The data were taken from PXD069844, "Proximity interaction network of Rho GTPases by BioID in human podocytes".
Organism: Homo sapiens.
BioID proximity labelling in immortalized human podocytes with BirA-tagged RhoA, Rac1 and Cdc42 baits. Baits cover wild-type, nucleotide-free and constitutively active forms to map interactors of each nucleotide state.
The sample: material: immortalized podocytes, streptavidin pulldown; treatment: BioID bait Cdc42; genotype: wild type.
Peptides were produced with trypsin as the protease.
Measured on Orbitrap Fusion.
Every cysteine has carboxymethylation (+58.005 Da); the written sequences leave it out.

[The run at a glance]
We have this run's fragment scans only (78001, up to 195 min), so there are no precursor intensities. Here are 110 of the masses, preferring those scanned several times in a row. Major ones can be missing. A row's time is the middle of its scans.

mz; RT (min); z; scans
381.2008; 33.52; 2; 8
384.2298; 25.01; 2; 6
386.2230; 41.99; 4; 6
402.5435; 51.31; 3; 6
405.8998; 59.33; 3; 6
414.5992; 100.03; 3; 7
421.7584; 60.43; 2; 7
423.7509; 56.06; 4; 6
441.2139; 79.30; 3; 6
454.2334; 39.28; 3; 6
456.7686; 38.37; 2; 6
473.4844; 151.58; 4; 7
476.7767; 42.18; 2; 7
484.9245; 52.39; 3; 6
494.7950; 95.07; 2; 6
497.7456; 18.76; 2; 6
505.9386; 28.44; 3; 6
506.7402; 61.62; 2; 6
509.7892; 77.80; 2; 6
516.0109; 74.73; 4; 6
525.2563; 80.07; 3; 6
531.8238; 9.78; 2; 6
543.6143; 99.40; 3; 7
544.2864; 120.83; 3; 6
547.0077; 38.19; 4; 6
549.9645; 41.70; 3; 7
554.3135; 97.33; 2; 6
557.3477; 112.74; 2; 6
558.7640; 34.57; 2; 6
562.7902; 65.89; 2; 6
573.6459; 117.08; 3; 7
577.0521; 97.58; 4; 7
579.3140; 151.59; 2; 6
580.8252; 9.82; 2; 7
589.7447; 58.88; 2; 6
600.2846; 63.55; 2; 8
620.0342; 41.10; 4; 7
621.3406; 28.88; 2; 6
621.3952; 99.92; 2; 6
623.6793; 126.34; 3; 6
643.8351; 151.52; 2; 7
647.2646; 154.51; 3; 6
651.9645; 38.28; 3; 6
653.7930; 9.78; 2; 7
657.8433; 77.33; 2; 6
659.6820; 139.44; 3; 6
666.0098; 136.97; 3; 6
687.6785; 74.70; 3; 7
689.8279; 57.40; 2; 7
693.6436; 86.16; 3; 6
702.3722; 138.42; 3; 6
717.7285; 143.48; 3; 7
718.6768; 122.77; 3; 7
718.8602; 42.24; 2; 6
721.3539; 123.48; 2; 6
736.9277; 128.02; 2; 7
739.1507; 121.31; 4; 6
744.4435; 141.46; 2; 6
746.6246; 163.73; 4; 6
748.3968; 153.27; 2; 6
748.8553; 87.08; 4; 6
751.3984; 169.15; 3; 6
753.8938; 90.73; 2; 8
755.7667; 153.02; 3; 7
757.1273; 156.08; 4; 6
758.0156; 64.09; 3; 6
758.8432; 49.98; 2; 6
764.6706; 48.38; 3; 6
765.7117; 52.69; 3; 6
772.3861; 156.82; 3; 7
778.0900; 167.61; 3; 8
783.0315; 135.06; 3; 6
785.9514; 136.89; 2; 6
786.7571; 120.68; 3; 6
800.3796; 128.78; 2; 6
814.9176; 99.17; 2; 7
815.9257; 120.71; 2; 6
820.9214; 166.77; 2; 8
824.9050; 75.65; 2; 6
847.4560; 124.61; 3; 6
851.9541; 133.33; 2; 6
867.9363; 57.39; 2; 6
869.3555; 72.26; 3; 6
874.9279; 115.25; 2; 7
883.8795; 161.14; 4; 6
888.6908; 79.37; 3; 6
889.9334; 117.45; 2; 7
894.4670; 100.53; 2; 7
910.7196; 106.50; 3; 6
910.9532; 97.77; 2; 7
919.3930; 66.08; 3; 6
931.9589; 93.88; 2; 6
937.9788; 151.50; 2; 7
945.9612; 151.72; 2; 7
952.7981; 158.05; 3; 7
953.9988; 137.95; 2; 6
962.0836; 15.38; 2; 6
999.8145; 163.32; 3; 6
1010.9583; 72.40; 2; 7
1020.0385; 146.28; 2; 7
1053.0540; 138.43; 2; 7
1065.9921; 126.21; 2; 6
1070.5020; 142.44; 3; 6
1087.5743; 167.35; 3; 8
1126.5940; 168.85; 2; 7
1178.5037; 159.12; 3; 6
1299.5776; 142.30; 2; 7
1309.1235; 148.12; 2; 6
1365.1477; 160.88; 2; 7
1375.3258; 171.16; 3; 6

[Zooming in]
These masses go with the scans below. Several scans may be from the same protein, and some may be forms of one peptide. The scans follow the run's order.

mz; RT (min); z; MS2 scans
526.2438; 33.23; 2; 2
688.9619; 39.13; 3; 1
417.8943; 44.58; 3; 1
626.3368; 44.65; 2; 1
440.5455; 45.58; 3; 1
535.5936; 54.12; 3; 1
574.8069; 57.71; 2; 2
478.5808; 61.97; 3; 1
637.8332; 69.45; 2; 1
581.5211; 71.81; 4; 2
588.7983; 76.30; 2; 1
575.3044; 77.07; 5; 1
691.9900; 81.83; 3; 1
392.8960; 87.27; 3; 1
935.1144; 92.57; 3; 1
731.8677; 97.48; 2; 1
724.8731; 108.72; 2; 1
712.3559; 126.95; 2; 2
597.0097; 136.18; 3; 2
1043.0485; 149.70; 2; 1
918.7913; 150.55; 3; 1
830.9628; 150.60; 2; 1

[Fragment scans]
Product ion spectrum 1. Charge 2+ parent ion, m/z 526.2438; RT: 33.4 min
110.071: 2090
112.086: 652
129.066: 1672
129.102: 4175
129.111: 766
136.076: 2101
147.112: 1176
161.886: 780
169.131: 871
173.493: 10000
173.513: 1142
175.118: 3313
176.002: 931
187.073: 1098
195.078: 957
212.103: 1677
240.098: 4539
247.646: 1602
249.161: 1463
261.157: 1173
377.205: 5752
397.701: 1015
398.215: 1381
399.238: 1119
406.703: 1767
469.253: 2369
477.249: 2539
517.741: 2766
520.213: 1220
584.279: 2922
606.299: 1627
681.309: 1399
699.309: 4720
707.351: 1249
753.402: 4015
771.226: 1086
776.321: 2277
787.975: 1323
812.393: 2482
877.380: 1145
Matched peaks: [(147.112, "y1 +K"), (261.157, "y2 +N"), (398.215, "y3 +H"), (469.253, "y4 +A"), (584.279, "y5 +D"), (699.309, "y6 +D"), (812.393, "y7 +L"), (406.703, "y7(2+)"), (240.098, "b2 +(pyro)-QQ"), (129.102, "y1-H2O"), (212.103, "a2"), (110.071, "immonium H")]
Interpretation: (pyro)-QQLDDAHNK, confident, 99%
Protein: Ankyrin repeat domain-containing protein 26 (ANKRD26, Q9UPS8)

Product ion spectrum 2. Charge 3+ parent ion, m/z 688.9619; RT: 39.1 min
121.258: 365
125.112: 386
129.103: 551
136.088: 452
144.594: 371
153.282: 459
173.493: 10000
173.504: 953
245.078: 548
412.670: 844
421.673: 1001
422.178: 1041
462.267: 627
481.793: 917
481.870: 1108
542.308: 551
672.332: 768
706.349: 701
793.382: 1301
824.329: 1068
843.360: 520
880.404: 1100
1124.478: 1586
Matched peaks: [(462.267, "y4"), (706.349, "y6 +ED"), (793.382, "y7 +S"), (880.404, "y8 +S"), (1124.478, "y10 +DE"), (421.673, "b8(2+)"), (422.178, "b4-H2O"), (824.329, "b8-H2O"), (412.670, "b8-H2O(2+)")]
Interpretation: HSSQNSNSVDESSEDSLSR, fairly confident, 90%
Protein: Ankyrin repeat domain-containing protein 26 (ANKRD26, Q9UPS8)

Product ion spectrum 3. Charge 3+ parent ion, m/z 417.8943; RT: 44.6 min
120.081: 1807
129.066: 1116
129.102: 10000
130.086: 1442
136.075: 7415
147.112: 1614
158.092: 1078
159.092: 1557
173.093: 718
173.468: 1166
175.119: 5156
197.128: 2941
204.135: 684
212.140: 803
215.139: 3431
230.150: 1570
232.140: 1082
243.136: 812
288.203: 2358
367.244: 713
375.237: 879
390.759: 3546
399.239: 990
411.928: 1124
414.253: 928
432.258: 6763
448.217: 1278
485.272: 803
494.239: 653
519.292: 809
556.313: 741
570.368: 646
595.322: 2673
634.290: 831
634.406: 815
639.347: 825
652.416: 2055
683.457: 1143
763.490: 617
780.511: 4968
Matched peaks: [(175.119, "y1 +R"), (375.237, "y3 +TV"), (432.258, "y4 +G"), (595.322, "y5 +Y"), (485.272, "b4"), (243.136, "b4(2+)"), (556.313, "b5 +A"), (158.092, "y1-NH3"), (414.253, "y4-H2O"), (639.347, "b6-H2O"), (136.075, "immonium Y")]
Interpretation: KNLEATYGTVR, confident, 99%
Protein: Ankyrin repeat domain-containing protein 26 (ANKRD26, Q9UPS8)

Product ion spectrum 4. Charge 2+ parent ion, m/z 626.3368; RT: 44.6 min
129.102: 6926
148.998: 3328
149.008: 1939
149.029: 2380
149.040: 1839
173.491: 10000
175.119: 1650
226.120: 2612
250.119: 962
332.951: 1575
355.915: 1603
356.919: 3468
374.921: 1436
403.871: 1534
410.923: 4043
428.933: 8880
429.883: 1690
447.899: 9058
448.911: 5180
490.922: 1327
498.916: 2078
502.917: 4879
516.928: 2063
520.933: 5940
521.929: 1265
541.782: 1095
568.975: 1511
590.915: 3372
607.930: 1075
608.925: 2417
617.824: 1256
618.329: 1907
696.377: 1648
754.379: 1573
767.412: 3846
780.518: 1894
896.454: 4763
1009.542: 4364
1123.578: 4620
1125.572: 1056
Matched peaks: [(175.119, "y1 +R"), (696.377, "y6"), (767.412, "y7 +A"), (896.454, "y8 +E"), (1009.542, "y9 +L"), (1123.578, "y10 +N"), (226.120, "b2-NH3"), (617.824, "p-NH3(2+)"), (618.329, "p-NH3(2+) isotope")]
Interpretation: KNLEATYGTVR, confident, 99%
Protein: Ankyrin repeat domain-containing protein 26 (ANKRD26, Q9UPS8)

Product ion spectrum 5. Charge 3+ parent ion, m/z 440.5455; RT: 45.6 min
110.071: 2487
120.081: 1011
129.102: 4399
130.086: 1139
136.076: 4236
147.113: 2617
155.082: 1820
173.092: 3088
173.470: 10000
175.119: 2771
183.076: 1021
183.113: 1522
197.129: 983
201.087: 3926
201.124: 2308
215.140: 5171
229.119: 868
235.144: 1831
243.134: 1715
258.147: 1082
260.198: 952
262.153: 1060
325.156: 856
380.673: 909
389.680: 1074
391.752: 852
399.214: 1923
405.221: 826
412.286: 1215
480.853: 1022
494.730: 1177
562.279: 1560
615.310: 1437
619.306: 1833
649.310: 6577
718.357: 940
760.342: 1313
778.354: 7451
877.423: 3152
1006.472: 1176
Matched peaks: [(175.119, "y1 +R"), (262.153, "y2 +S"), (399.214, "y3 +H"), (562.279, "y4 +Y"), (649.310, "y5 +S"), (325.156, "y5(2+)"), (778.354, "y6 +E"), (389.680, "y6(2+)"), (877.423, "y7 +V"), (1006.472, "y8 +E"), (243.134, "b2 +LE"), (760.342, "y6-H2O"), (380.673, "y6-H2O(2+)"), (494.730, "y8-H2O(2+)"), (215.140, "a2"), (173.092, "int EA-CO"), (183.076, "int EA-H2O"), (201.087, "int EA"), (201.124, "int EV-CO"), (229.119, "int EV"), (110.071, "immonium H"), (136.076, "immonium Y")]
Interpretation: LEAEVESYHSR, confident, 99%
Protein: Ankyrin repeat domain-containing protein 26 (ANKRD26, Q9UPS8)

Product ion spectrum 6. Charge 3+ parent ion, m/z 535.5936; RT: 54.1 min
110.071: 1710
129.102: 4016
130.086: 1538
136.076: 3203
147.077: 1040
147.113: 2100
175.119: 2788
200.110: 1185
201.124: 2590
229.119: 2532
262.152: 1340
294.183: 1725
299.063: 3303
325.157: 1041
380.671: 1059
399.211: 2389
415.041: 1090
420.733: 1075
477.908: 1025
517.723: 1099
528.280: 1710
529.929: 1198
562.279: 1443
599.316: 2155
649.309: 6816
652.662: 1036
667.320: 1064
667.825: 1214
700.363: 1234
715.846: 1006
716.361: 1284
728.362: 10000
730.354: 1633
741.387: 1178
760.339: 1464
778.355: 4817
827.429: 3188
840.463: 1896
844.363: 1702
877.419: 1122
Against scan 5, this peptide measures about 285.14 Da heavier. Shared peaks include scan 5's y1, y2, y3, y4, y5, y5(2+), y6 and y7. Moved by the same mass: that scan's b2 to 528.280 (b4 here).
Matched peaks: [(175.119, "y1 +R"), (262.152, "y2 +S"), (399.211, "y3 +H"), (200.110, "y3(2+)"), (562.279, "y4 +Y"), (649.309, "y5 +S"), (325.157, "y5(2+)"), (778.355, "y6 +E"), (877.419, "y7 +V"), (528.280, "b4"), (599.316, "b5 +A"), (728.362, "b6 +E"), (827.429, "b7 +V"), (760.339, "y6-H2O"), (380.671, "y6-H2O(2+)"), (700.363, "a6"), (201.124, "int EV-CO"), (229.119, "int EV"), (110.071, "immonium H"), (136.076, "immonium Y")]
Interpretation: ERLEAEVESYHSR, confident, 99%
Protein: Ankyrin repeat domain-containing protein 26 (ANKRD26, Q9UPS8)

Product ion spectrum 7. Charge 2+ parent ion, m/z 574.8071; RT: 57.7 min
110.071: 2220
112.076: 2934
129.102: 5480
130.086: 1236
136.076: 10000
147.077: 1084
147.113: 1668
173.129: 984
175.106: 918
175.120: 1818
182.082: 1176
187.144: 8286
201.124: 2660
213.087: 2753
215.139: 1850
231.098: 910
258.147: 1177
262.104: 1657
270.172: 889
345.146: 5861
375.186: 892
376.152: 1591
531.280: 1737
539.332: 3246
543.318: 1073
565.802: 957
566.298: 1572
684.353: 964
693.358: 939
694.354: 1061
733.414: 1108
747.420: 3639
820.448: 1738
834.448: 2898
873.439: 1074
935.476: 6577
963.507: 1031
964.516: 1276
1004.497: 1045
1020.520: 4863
Matched peaks: [(175.120, "y1 +R"), (747.420, "y7"), (834.448, "y8 +S"), (963.507, "y9 +E"), (1020.520, "y10 +G"), (565.802, "p-H2O(2+)"), (566.298, "p-NH3(2+)")]
Interpretation: KGESPLGSFAR, confident, 99%
Protein: Ankyrin repeat domain-containing protein 26 (ANKRD26, Q9UPS8)

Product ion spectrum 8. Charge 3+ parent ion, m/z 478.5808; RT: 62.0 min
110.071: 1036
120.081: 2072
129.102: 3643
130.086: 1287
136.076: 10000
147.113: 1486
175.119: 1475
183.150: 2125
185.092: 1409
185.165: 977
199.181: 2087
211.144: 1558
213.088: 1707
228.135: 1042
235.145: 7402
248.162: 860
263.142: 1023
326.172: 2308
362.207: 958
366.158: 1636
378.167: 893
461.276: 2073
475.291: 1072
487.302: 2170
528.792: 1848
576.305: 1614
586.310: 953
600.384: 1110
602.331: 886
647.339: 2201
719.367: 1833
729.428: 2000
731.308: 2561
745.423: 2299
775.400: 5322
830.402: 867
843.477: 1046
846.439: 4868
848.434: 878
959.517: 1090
Matched peaks: [(147.113, "y1 +K"), (461.276, "y4 +GKE"), (576.305, "y5 +D"), (647.339, "y6 +A"), (775.400, "y8 +GA"), (846.439, "y9 +A"), (959.517, "y10 +L"), (528.792, "y11(2+) +P"), (586.310, "y12(2+) +D"), (263.142, "b2 +YV"), (378.167, "b3 +D"), (129.102, "y1-H2O"), (130.086, "y1-NH3"), (235.145, "a2"), (183.150, "int PL-CO"), (185.092, "int DP-CO"), (211.144, "int PL"), (213.088, "int DP"), (326.172, "int DPL"), (136.076, "immonium Y")]
Interpretation: YVDPLAGAADGKEK, confident, 99%
Protein: Ankyrin repeat domain-containing protein 26 (ANKRD26, Q9UPS8)

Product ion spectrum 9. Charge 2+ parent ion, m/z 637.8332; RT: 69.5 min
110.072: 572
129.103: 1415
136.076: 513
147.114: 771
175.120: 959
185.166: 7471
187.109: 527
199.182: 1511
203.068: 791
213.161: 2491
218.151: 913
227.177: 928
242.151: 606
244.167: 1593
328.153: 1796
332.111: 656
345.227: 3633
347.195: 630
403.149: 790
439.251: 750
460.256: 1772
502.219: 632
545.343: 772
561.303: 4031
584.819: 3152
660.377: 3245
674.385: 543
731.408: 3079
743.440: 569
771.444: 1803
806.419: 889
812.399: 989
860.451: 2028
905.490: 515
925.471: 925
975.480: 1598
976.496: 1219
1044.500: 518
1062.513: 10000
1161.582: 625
Matched peaks: [(175.120, "y1 +R"), (345.227, "y3 +GL"), (460.256, "y4 +N(deam)"), (561.303, "y5 +T"), (660.377, "y6 +V"), (731.408, "y7 +A"), (860.451, "y8 +E"), (975.480, "y9 +D"), (1062.513, "y10 +S"), (1161.582, "y11 +V"), (213.161, "b2 +LV"), (1044.500, "y10-H2O"), (185.166, "a2"), (187.109, "int VS"), (203.068, "int SD"), (332.111, "int SDE"), (403.149, "int SDEA")]
Interpretation: LVSDEAVTN(deam)GLR, confident, 99%
Protein: Vang-like protein 1 (VANGL1, Q8TAA9)

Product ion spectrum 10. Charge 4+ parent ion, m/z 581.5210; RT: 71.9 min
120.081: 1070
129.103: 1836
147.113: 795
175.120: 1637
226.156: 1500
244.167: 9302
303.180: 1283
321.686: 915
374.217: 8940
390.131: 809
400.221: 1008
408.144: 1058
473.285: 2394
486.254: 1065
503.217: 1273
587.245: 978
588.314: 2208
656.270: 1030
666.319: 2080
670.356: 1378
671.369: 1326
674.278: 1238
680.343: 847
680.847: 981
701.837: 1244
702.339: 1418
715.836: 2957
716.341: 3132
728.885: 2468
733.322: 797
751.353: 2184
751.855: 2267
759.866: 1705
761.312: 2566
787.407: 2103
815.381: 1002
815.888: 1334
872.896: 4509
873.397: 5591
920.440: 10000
Matched peaks: -
Interpretation: unidentified

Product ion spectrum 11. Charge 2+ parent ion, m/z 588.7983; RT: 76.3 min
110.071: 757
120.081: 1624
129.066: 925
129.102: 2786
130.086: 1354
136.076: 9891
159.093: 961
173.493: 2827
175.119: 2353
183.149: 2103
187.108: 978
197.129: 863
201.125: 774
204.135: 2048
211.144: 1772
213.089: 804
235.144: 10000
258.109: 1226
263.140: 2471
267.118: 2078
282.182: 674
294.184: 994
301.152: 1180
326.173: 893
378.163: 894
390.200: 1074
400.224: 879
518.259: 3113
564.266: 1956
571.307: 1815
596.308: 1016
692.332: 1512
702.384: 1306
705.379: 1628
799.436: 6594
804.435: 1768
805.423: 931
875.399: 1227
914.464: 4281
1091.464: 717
Against scan 8, the neutral mass is about 257.14 Da lighter. Shared peaks include scan 8's b2 and b3. Moved by the same mass, divided by the ion's charge: scan 8's y4 to 204.135 (y2 here), y6 to 390.200 (y4 here), y8 to 518.259 (y6 here), y10 to 702.384 (y8 here), y11(2+) to 400.224 (y9(2+) here).
Matched peaks: [(204.135, "y2 +GK"), (390.200, "y4 +AD"), (518.259, "y6 +GA"), (702.384, "y8 +LA"), (799.436, "y9 +P"), (400.224, "y9(2+)"), (914.464, "y10 +D"), (263.140, "b2 +YV"), (378.163, "b3 +D"), (129.102, "y1-H2O"), (130.086, "y1-NH3"), (187.108, "y2-NH3"), (301.152, "y3-H2O"), (235.144, "a2"), (129.066, "int AG"), (183.149, "int PL-CO"), (211.144, "int PL"), (213.089, "int DP"), (258.109, "int AAD"), (282.182, "int PLA"), (326.173, "int DPL"), (136.076, "immonium Y")]
Interpretation: YVDPLAGAADGK, confident, 99%
Protein: Ankyrin repeat domain-containing protein 26 (ANKRD26, Q9UPS8)

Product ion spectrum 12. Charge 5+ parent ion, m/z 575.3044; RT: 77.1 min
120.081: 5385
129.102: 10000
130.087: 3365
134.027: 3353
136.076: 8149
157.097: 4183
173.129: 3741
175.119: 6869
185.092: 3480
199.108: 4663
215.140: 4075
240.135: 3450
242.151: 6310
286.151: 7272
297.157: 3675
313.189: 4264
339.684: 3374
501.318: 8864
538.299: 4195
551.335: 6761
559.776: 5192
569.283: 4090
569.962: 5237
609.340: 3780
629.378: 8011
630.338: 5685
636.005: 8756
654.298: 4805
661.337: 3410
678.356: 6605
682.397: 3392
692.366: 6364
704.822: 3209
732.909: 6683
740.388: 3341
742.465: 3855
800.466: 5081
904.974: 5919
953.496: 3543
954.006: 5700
Matched peaks: [(551.335, "y5"), (732.909, "y13(2+)"), (904.974, "y16(2+) +SEQ"), (953.496, "y17(2+) +P"), (636.005, "y17(3+)"), (242.151, "b2 +LQ"), (313.189, "b3 +A"), (538.299, "b5 +PQ"), (609.340, "b6 +A"), (129.102, "y1-H2O"), (130.087, "y1-NH3"), (678.356, "b7-H2O"), (297.157, "int QAP"), (120.081, "immonium F"), (954.006, "y17(2+) isotope")]
Interpretation: LQAPQASVTAPSEQTTEFGIHKPHLGK, fairly confident, 90%
Protein: Rab11 family-interacting protein 1 (RAB11FIP1, Q6WKZ4)

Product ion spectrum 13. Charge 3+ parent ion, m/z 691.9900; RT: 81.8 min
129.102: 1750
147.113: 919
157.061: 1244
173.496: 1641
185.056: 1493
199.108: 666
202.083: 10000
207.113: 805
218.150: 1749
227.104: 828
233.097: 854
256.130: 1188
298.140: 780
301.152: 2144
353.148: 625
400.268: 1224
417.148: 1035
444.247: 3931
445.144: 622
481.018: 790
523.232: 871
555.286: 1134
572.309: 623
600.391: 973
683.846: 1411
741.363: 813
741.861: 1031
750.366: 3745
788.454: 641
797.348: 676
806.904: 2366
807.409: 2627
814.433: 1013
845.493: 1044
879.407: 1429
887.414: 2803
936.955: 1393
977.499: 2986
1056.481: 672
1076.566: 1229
Matched peaks: [(147.113, "y1 +K"), (218.150, "y2 +A"), (444.247, "y4 +PE"), (572.309, "y5 +Q"), (814.433, "y7 +LE"), (977.499, "y8 +Y"), (1076.566, "y9 +V"), (750.366, "y13(2+)"), (806.904, "y14(2+) +I"), (887.414, "y15(2+) +C"), (936.955, "y16(2+) +V"), (202.083, "b2 +SN"), (301.152, "b3 +V"), (129.102, "y1-H2O"), (683.846, "y12-H2O(2+)"), (741.363, "y13-H2O(2+)"), (185.056, "b2-NH3"), (445.144, "b4-NH3"), (199.108, "int PE-CO"), (227.104, "int PE"), (298.140, "int PEA"), (741.861, "y13-H2O(2+) isotope"), (807.409, "y14(2+) isotope")]
Interpretation: SNVCIN(deam)GNHVYLEQPEAK, leaning, 80% or SNVCINGN(deam)HVYLEQPEAK, doubtful, 15%
Positional isomers that this scan does not fully resolve.
Protein: Rab11 family-interacting protein 1 (RAB11FIP1, Q6WKZ4)

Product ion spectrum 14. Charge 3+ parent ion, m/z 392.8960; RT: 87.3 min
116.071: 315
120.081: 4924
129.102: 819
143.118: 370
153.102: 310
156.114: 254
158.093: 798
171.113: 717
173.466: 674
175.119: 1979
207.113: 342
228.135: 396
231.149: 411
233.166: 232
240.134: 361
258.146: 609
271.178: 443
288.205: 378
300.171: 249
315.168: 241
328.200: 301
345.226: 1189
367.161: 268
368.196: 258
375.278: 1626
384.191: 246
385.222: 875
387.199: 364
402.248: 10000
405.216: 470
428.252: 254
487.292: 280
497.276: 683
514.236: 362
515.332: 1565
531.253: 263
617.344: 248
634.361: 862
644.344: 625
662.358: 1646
Matched peaks: [(175.119, "y1 +R"), (288.205, "y2 +L"), (345.226, "y3 +G"), (402.248, "y4 +G"), (515.332, "y5 +L"), (258.146, "b2 +KE"), (315.168, "b3 +G"), (428.252, "b4 +L"), (662.358, "b6 +SF"), (158.093, "y1-NH3"), (271.178, "y2-NH3"), (328.200, "y3-NH3"), (385.222, "y4-NH3"), (240.134, "b2-H2O"), (497.276, "b5-H2O"), (644.344, "b6-H2O"), (634.361, "a6"), (143.118, "int GL-CO"), (171.113, "int GL"), (228.135, "int LGG"), (405.216, "int GLSF"), (120.081, "immonium F")]
Interpretation: KEGLSFLGGLR, confident, 99%
Protein: Rab11 family-interacting protein 1 (RAB11FIP1, Q6WKZ4)

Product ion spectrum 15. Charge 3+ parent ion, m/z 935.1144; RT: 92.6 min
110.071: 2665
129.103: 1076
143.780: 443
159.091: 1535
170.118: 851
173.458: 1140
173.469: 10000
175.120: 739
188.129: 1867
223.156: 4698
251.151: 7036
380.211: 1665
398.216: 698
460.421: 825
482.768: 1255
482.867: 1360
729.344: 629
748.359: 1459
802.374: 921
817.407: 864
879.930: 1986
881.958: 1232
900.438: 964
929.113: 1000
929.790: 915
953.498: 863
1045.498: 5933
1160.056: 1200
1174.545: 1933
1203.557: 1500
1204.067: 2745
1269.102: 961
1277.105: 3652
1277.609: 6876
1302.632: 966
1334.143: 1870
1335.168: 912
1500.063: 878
Matched peaks: [(175.120, "y1 +R"), (748.359, "y8"), (1045.498, "y11 +PAE"), (1174.545, "y12 +E"), (1302.632, "y13 +K"), (1160.056, "y23(2+)"), (1203.557, "y24(2+) +S"), (1277.105, "y25(2+) +F"), (251.151, "b2 +HL"), (398.216, "b3 +F"), (802.374, "b7"), (879.930, "b16(2+)"), (380.211, "b3-H2O"), (223.156, "a2"), (929.113, "p-H2O(3+)"), (110.071, "immonium H"), (159.091, "immonium W"), (1204.067, "y24(2+) isotope"), (1277.609, "y25(2+) isotope")]
Interpretation: HLFSSTENLAAGSWKEPAEGGGLSSDR, fairly confident, 90%
Protein: Rab11 family-interacting protein 1 (RAB11FIP1, Q6WKZ4)

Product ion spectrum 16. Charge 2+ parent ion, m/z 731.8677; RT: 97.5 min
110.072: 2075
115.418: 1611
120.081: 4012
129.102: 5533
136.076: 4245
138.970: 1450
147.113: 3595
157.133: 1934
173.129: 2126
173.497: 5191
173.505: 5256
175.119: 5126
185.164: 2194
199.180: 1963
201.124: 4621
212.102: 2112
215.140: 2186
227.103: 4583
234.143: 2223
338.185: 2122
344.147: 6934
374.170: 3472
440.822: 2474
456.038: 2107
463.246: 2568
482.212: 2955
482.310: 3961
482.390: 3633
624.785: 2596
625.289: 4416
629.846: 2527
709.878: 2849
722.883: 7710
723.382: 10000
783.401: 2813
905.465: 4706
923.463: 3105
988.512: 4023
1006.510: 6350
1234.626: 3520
Matched peaks: [(147.113, "y1 +K"), (234.143, "y2 +S"), (463.246, "y5 +TAG"), (905.465, "y9"), (1006.510, "y10 +T"), (1234.626, "y12 +DL"), (344.147, "b3 +IDD"), (129.102, "y1-H2O"), (988.512, "y10-H2O"), (201.124, "a2")]
Interpretation: IDDLTAELETAGSK, confident, 99%
Protein: Ankyrin repeat domain-containing protein 26 (ANKRD26, Q9UPS8)

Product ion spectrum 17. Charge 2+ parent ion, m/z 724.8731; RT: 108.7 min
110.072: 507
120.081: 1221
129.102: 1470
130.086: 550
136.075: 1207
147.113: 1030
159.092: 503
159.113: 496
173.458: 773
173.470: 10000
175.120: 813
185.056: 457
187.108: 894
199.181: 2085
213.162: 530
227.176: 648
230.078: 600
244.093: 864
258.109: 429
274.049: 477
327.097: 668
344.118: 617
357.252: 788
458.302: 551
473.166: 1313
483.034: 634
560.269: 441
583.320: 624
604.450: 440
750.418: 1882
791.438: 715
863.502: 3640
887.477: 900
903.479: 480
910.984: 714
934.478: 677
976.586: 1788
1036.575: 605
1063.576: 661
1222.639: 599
Matched peaks: [(147.113, "y1 +K"), (750.418, "y6"), (863.502, "y7 +L"), (976.586, "y8 +I"), (230.078, "b2 +DN"), (344.118, "b3 +N"), (473.166, "b4 +E"), (129.102, "y1-H2O"), (130.086, "y1-NH3"), (327.097, "b3-NH3"), (120.081, "immonium F")]
Interpretation: DNNEILSQQLFK, confident, 99%
Protein: Ankyrin repeat domain-containing protein 26 (ANKRD26, Q9UPS8)

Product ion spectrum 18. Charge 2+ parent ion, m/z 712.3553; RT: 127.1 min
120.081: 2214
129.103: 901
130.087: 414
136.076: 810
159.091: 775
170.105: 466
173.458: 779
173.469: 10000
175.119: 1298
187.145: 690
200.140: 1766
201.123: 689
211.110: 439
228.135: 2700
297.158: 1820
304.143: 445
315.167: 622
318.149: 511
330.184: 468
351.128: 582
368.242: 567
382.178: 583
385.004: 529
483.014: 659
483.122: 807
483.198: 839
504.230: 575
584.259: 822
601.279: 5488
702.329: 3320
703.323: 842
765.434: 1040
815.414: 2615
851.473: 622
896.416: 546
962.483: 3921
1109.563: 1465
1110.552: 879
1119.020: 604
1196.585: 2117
Matched peaks: [(175.119, "y1 +R"), (504.230, "y4 +PCA"), (601.279, "y5 +P"), (702.329, "y6 +T"), (815.414, "y7 +L"), (962.483, "y8 +F"), (1109.563, "y9 +F"), (1196.585, "y10 +S"), (228.135, "b2 +NL"), (315.167, "b3 +S"), (584.259, "y5-NH3"), (211.110, "b2-NH3"), (297.158, "b3-H2O"), (200.140, "a2"), (201.123, "int LS"), (382.178, "int SFF"), (120.081, "immonium F")]
Interpretation: NLSFFLTPPCAR, confident, 99%
Protein: Signal transducer and activator of transcription 1-alpha/beta (STAT1, P42224)

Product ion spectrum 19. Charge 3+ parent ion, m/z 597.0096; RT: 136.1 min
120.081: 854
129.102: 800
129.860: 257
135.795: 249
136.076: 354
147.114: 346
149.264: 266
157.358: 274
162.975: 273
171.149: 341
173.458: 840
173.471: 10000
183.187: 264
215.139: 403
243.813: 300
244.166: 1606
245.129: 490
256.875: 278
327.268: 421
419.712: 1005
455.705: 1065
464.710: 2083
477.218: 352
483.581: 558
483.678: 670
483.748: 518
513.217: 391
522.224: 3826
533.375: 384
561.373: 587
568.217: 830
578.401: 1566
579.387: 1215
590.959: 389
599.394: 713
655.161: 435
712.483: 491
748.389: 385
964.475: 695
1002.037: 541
Matched peaks: [(147.114, "y1 +K"), (244.166, "y2 +P"), (748.389, "y6"), (964.475, "y8 +SE"), (599.394, "b5"), (712.483, "b6 +I"), (129.102, "y1-H2O"), (120.081, "immonium F")]
Interpretation: KIPFIILSEEFIDPK, fairly confident, 90%
Protein: Vang-like protein 1 (VANGL1, Q8TAA9)

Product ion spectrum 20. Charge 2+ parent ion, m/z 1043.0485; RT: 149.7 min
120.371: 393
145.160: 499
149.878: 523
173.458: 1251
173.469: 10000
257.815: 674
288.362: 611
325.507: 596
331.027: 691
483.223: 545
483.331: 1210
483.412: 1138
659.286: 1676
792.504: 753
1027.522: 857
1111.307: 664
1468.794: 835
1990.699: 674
Matched peaks: [(659.286, "y5"), (1027.522, "y9"), (1468.794, "y14")]
Interpretation: SSTLDIGALSLGLVVPCPER, tentative, 60%
Protein: Rab11 family-interacting protein 1 (RAB11FIP1, Q6WKZ4), if the peptide is right

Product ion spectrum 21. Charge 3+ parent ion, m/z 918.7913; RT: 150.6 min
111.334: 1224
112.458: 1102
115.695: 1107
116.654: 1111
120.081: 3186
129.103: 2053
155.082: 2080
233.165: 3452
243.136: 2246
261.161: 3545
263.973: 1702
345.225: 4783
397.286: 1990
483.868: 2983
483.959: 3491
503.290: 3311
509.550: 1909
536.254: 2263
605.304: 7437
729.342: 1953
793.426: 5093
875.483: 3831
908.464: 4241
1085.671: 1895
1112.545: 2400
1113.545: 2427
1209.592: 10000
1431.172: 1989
Matched peaks: [(345.225, "y3 +LGR"), (793.426, "y7"), (1112.545, "y10 +GFD"), (1209.592, "y11 +P"), (605.304, "y11(2+)"), (261.161, "b2 +FL"), (503.290, "b4 +LE"), (1113.545, "b10-NH3"), (233.165, "a2"), (155.082, "int PG"), (243.136, "int LE"), (120.081, "immonium F")]
Interpretation: FLLEISNPDTISNTPGFDGYIDLGR, fairly confident, 90%
Protein: Ras GTPase-activating protein nGAP (RASAL2, Q9UJF2)

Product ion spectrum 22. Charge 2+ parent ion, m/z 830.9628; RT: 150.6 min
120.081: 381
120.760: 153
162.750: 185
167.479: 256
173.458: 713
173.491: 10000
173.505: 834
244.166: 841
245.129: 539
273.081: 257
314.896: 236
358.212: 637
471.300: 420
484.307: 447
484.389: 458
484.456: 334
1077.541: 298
Matched peaks: [(244.166, "y2 +PK"), (1077.541, "y9"), (358.212, "b3 +IPF"), (471.300, "b4 +I"), (120.081, "immonium F")]
Interpretation: IPFIILSEEFIDPK, fairly confident, 90%
Protein: Vang-like protein 1 (VANGL1, Q8TAA9)

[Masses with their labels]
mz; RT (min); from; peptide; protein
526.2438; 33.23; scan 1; (pyro)-QQLDDAHNK; ANKRD26
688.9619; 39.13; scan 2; HSSQNSNSVDESSEDSLSR; ANKRD26
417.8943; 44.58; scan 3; KNLEATYGTVR; ANKRD26
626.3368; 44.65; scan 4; KNLEATYGTVR; ANKRD26
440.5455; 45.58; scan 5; LEAEVESYHSR; ANKRD26
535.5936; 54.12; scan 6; ERLEAEVESYHSR; ANKRD26
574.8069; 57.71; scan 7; KGESPLGSFAR; ANKRD26
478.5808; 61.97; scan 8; YVDPLAGAADGKEK; ANKRD26
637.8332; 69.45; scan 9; LVSDEAVTN(deam)GLR; VANGL1
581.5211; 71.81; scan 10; unlabelled; -
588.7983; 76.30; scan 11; YVDPLAGAADGK; ANKRD26
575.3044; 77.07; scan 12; LQAPQASVTAPSEQTTEFGIHKPHLGK; RAB11FIP1
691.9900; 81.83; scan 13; SNVCIN(deam)GNHVYLEQPEAK (site uncertain); RAB11FIP1
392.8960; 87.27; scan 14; KEGLSFLGGLR; RAB11FIP1
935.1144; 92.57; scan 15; HLFSSTENLAAGSWKEPAEGGGLSSDR; RAB11FIP1
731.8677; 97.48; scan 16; IDDLTAELETAGSK; ANKRD26
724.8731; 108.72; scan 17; DNNEILSQQLFK; ANKRD26
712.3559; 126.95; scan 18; NLSFFLTPPCAR; STAT1
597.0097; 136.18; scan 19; KIPFIILSEEFIDPK; VANGL1
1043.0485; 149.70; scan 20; SSTLDIGALSLGLVVPCPER (uncertain); RAB11FIP1, if the peptide is right
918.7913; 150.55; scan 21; FLLEISNPDTISNTPGFDGYIDLGR; RASAL2
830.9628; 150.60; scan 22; IPFIILSEEFIDPK; VANGL1

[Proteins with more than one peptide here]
- Scans 1, 2, 3, 4, 5, 6, 7, 8, 11, 16 and 17: 10 peptides of Ankyrin repeat domain-containing protein 26 (ANKRD26, Q9UPS8). These scans cover residues 8-18, 229-247, 290-300, 433-446, 1000-1012, 1057-1068, 1148-1156 and 1406-1419 of its 1710 residues.
- Scans 9, 19 and 22: 3 peptides of Vang-like protein 1 (VANGL1, Q8TAA9). These scans cover residues 465-476 and 496-510 of its 524 residues.
- Scans 12, 13, 14 and 15: 4 peptides of Rab11 family-interacting protein 1 (RAB11FIP1, Q6WKZ4). These scans cover residues 296-306, 315-332, 353-379 and 1032-1058 of its 1283 residues. Scan 20 may belong here too.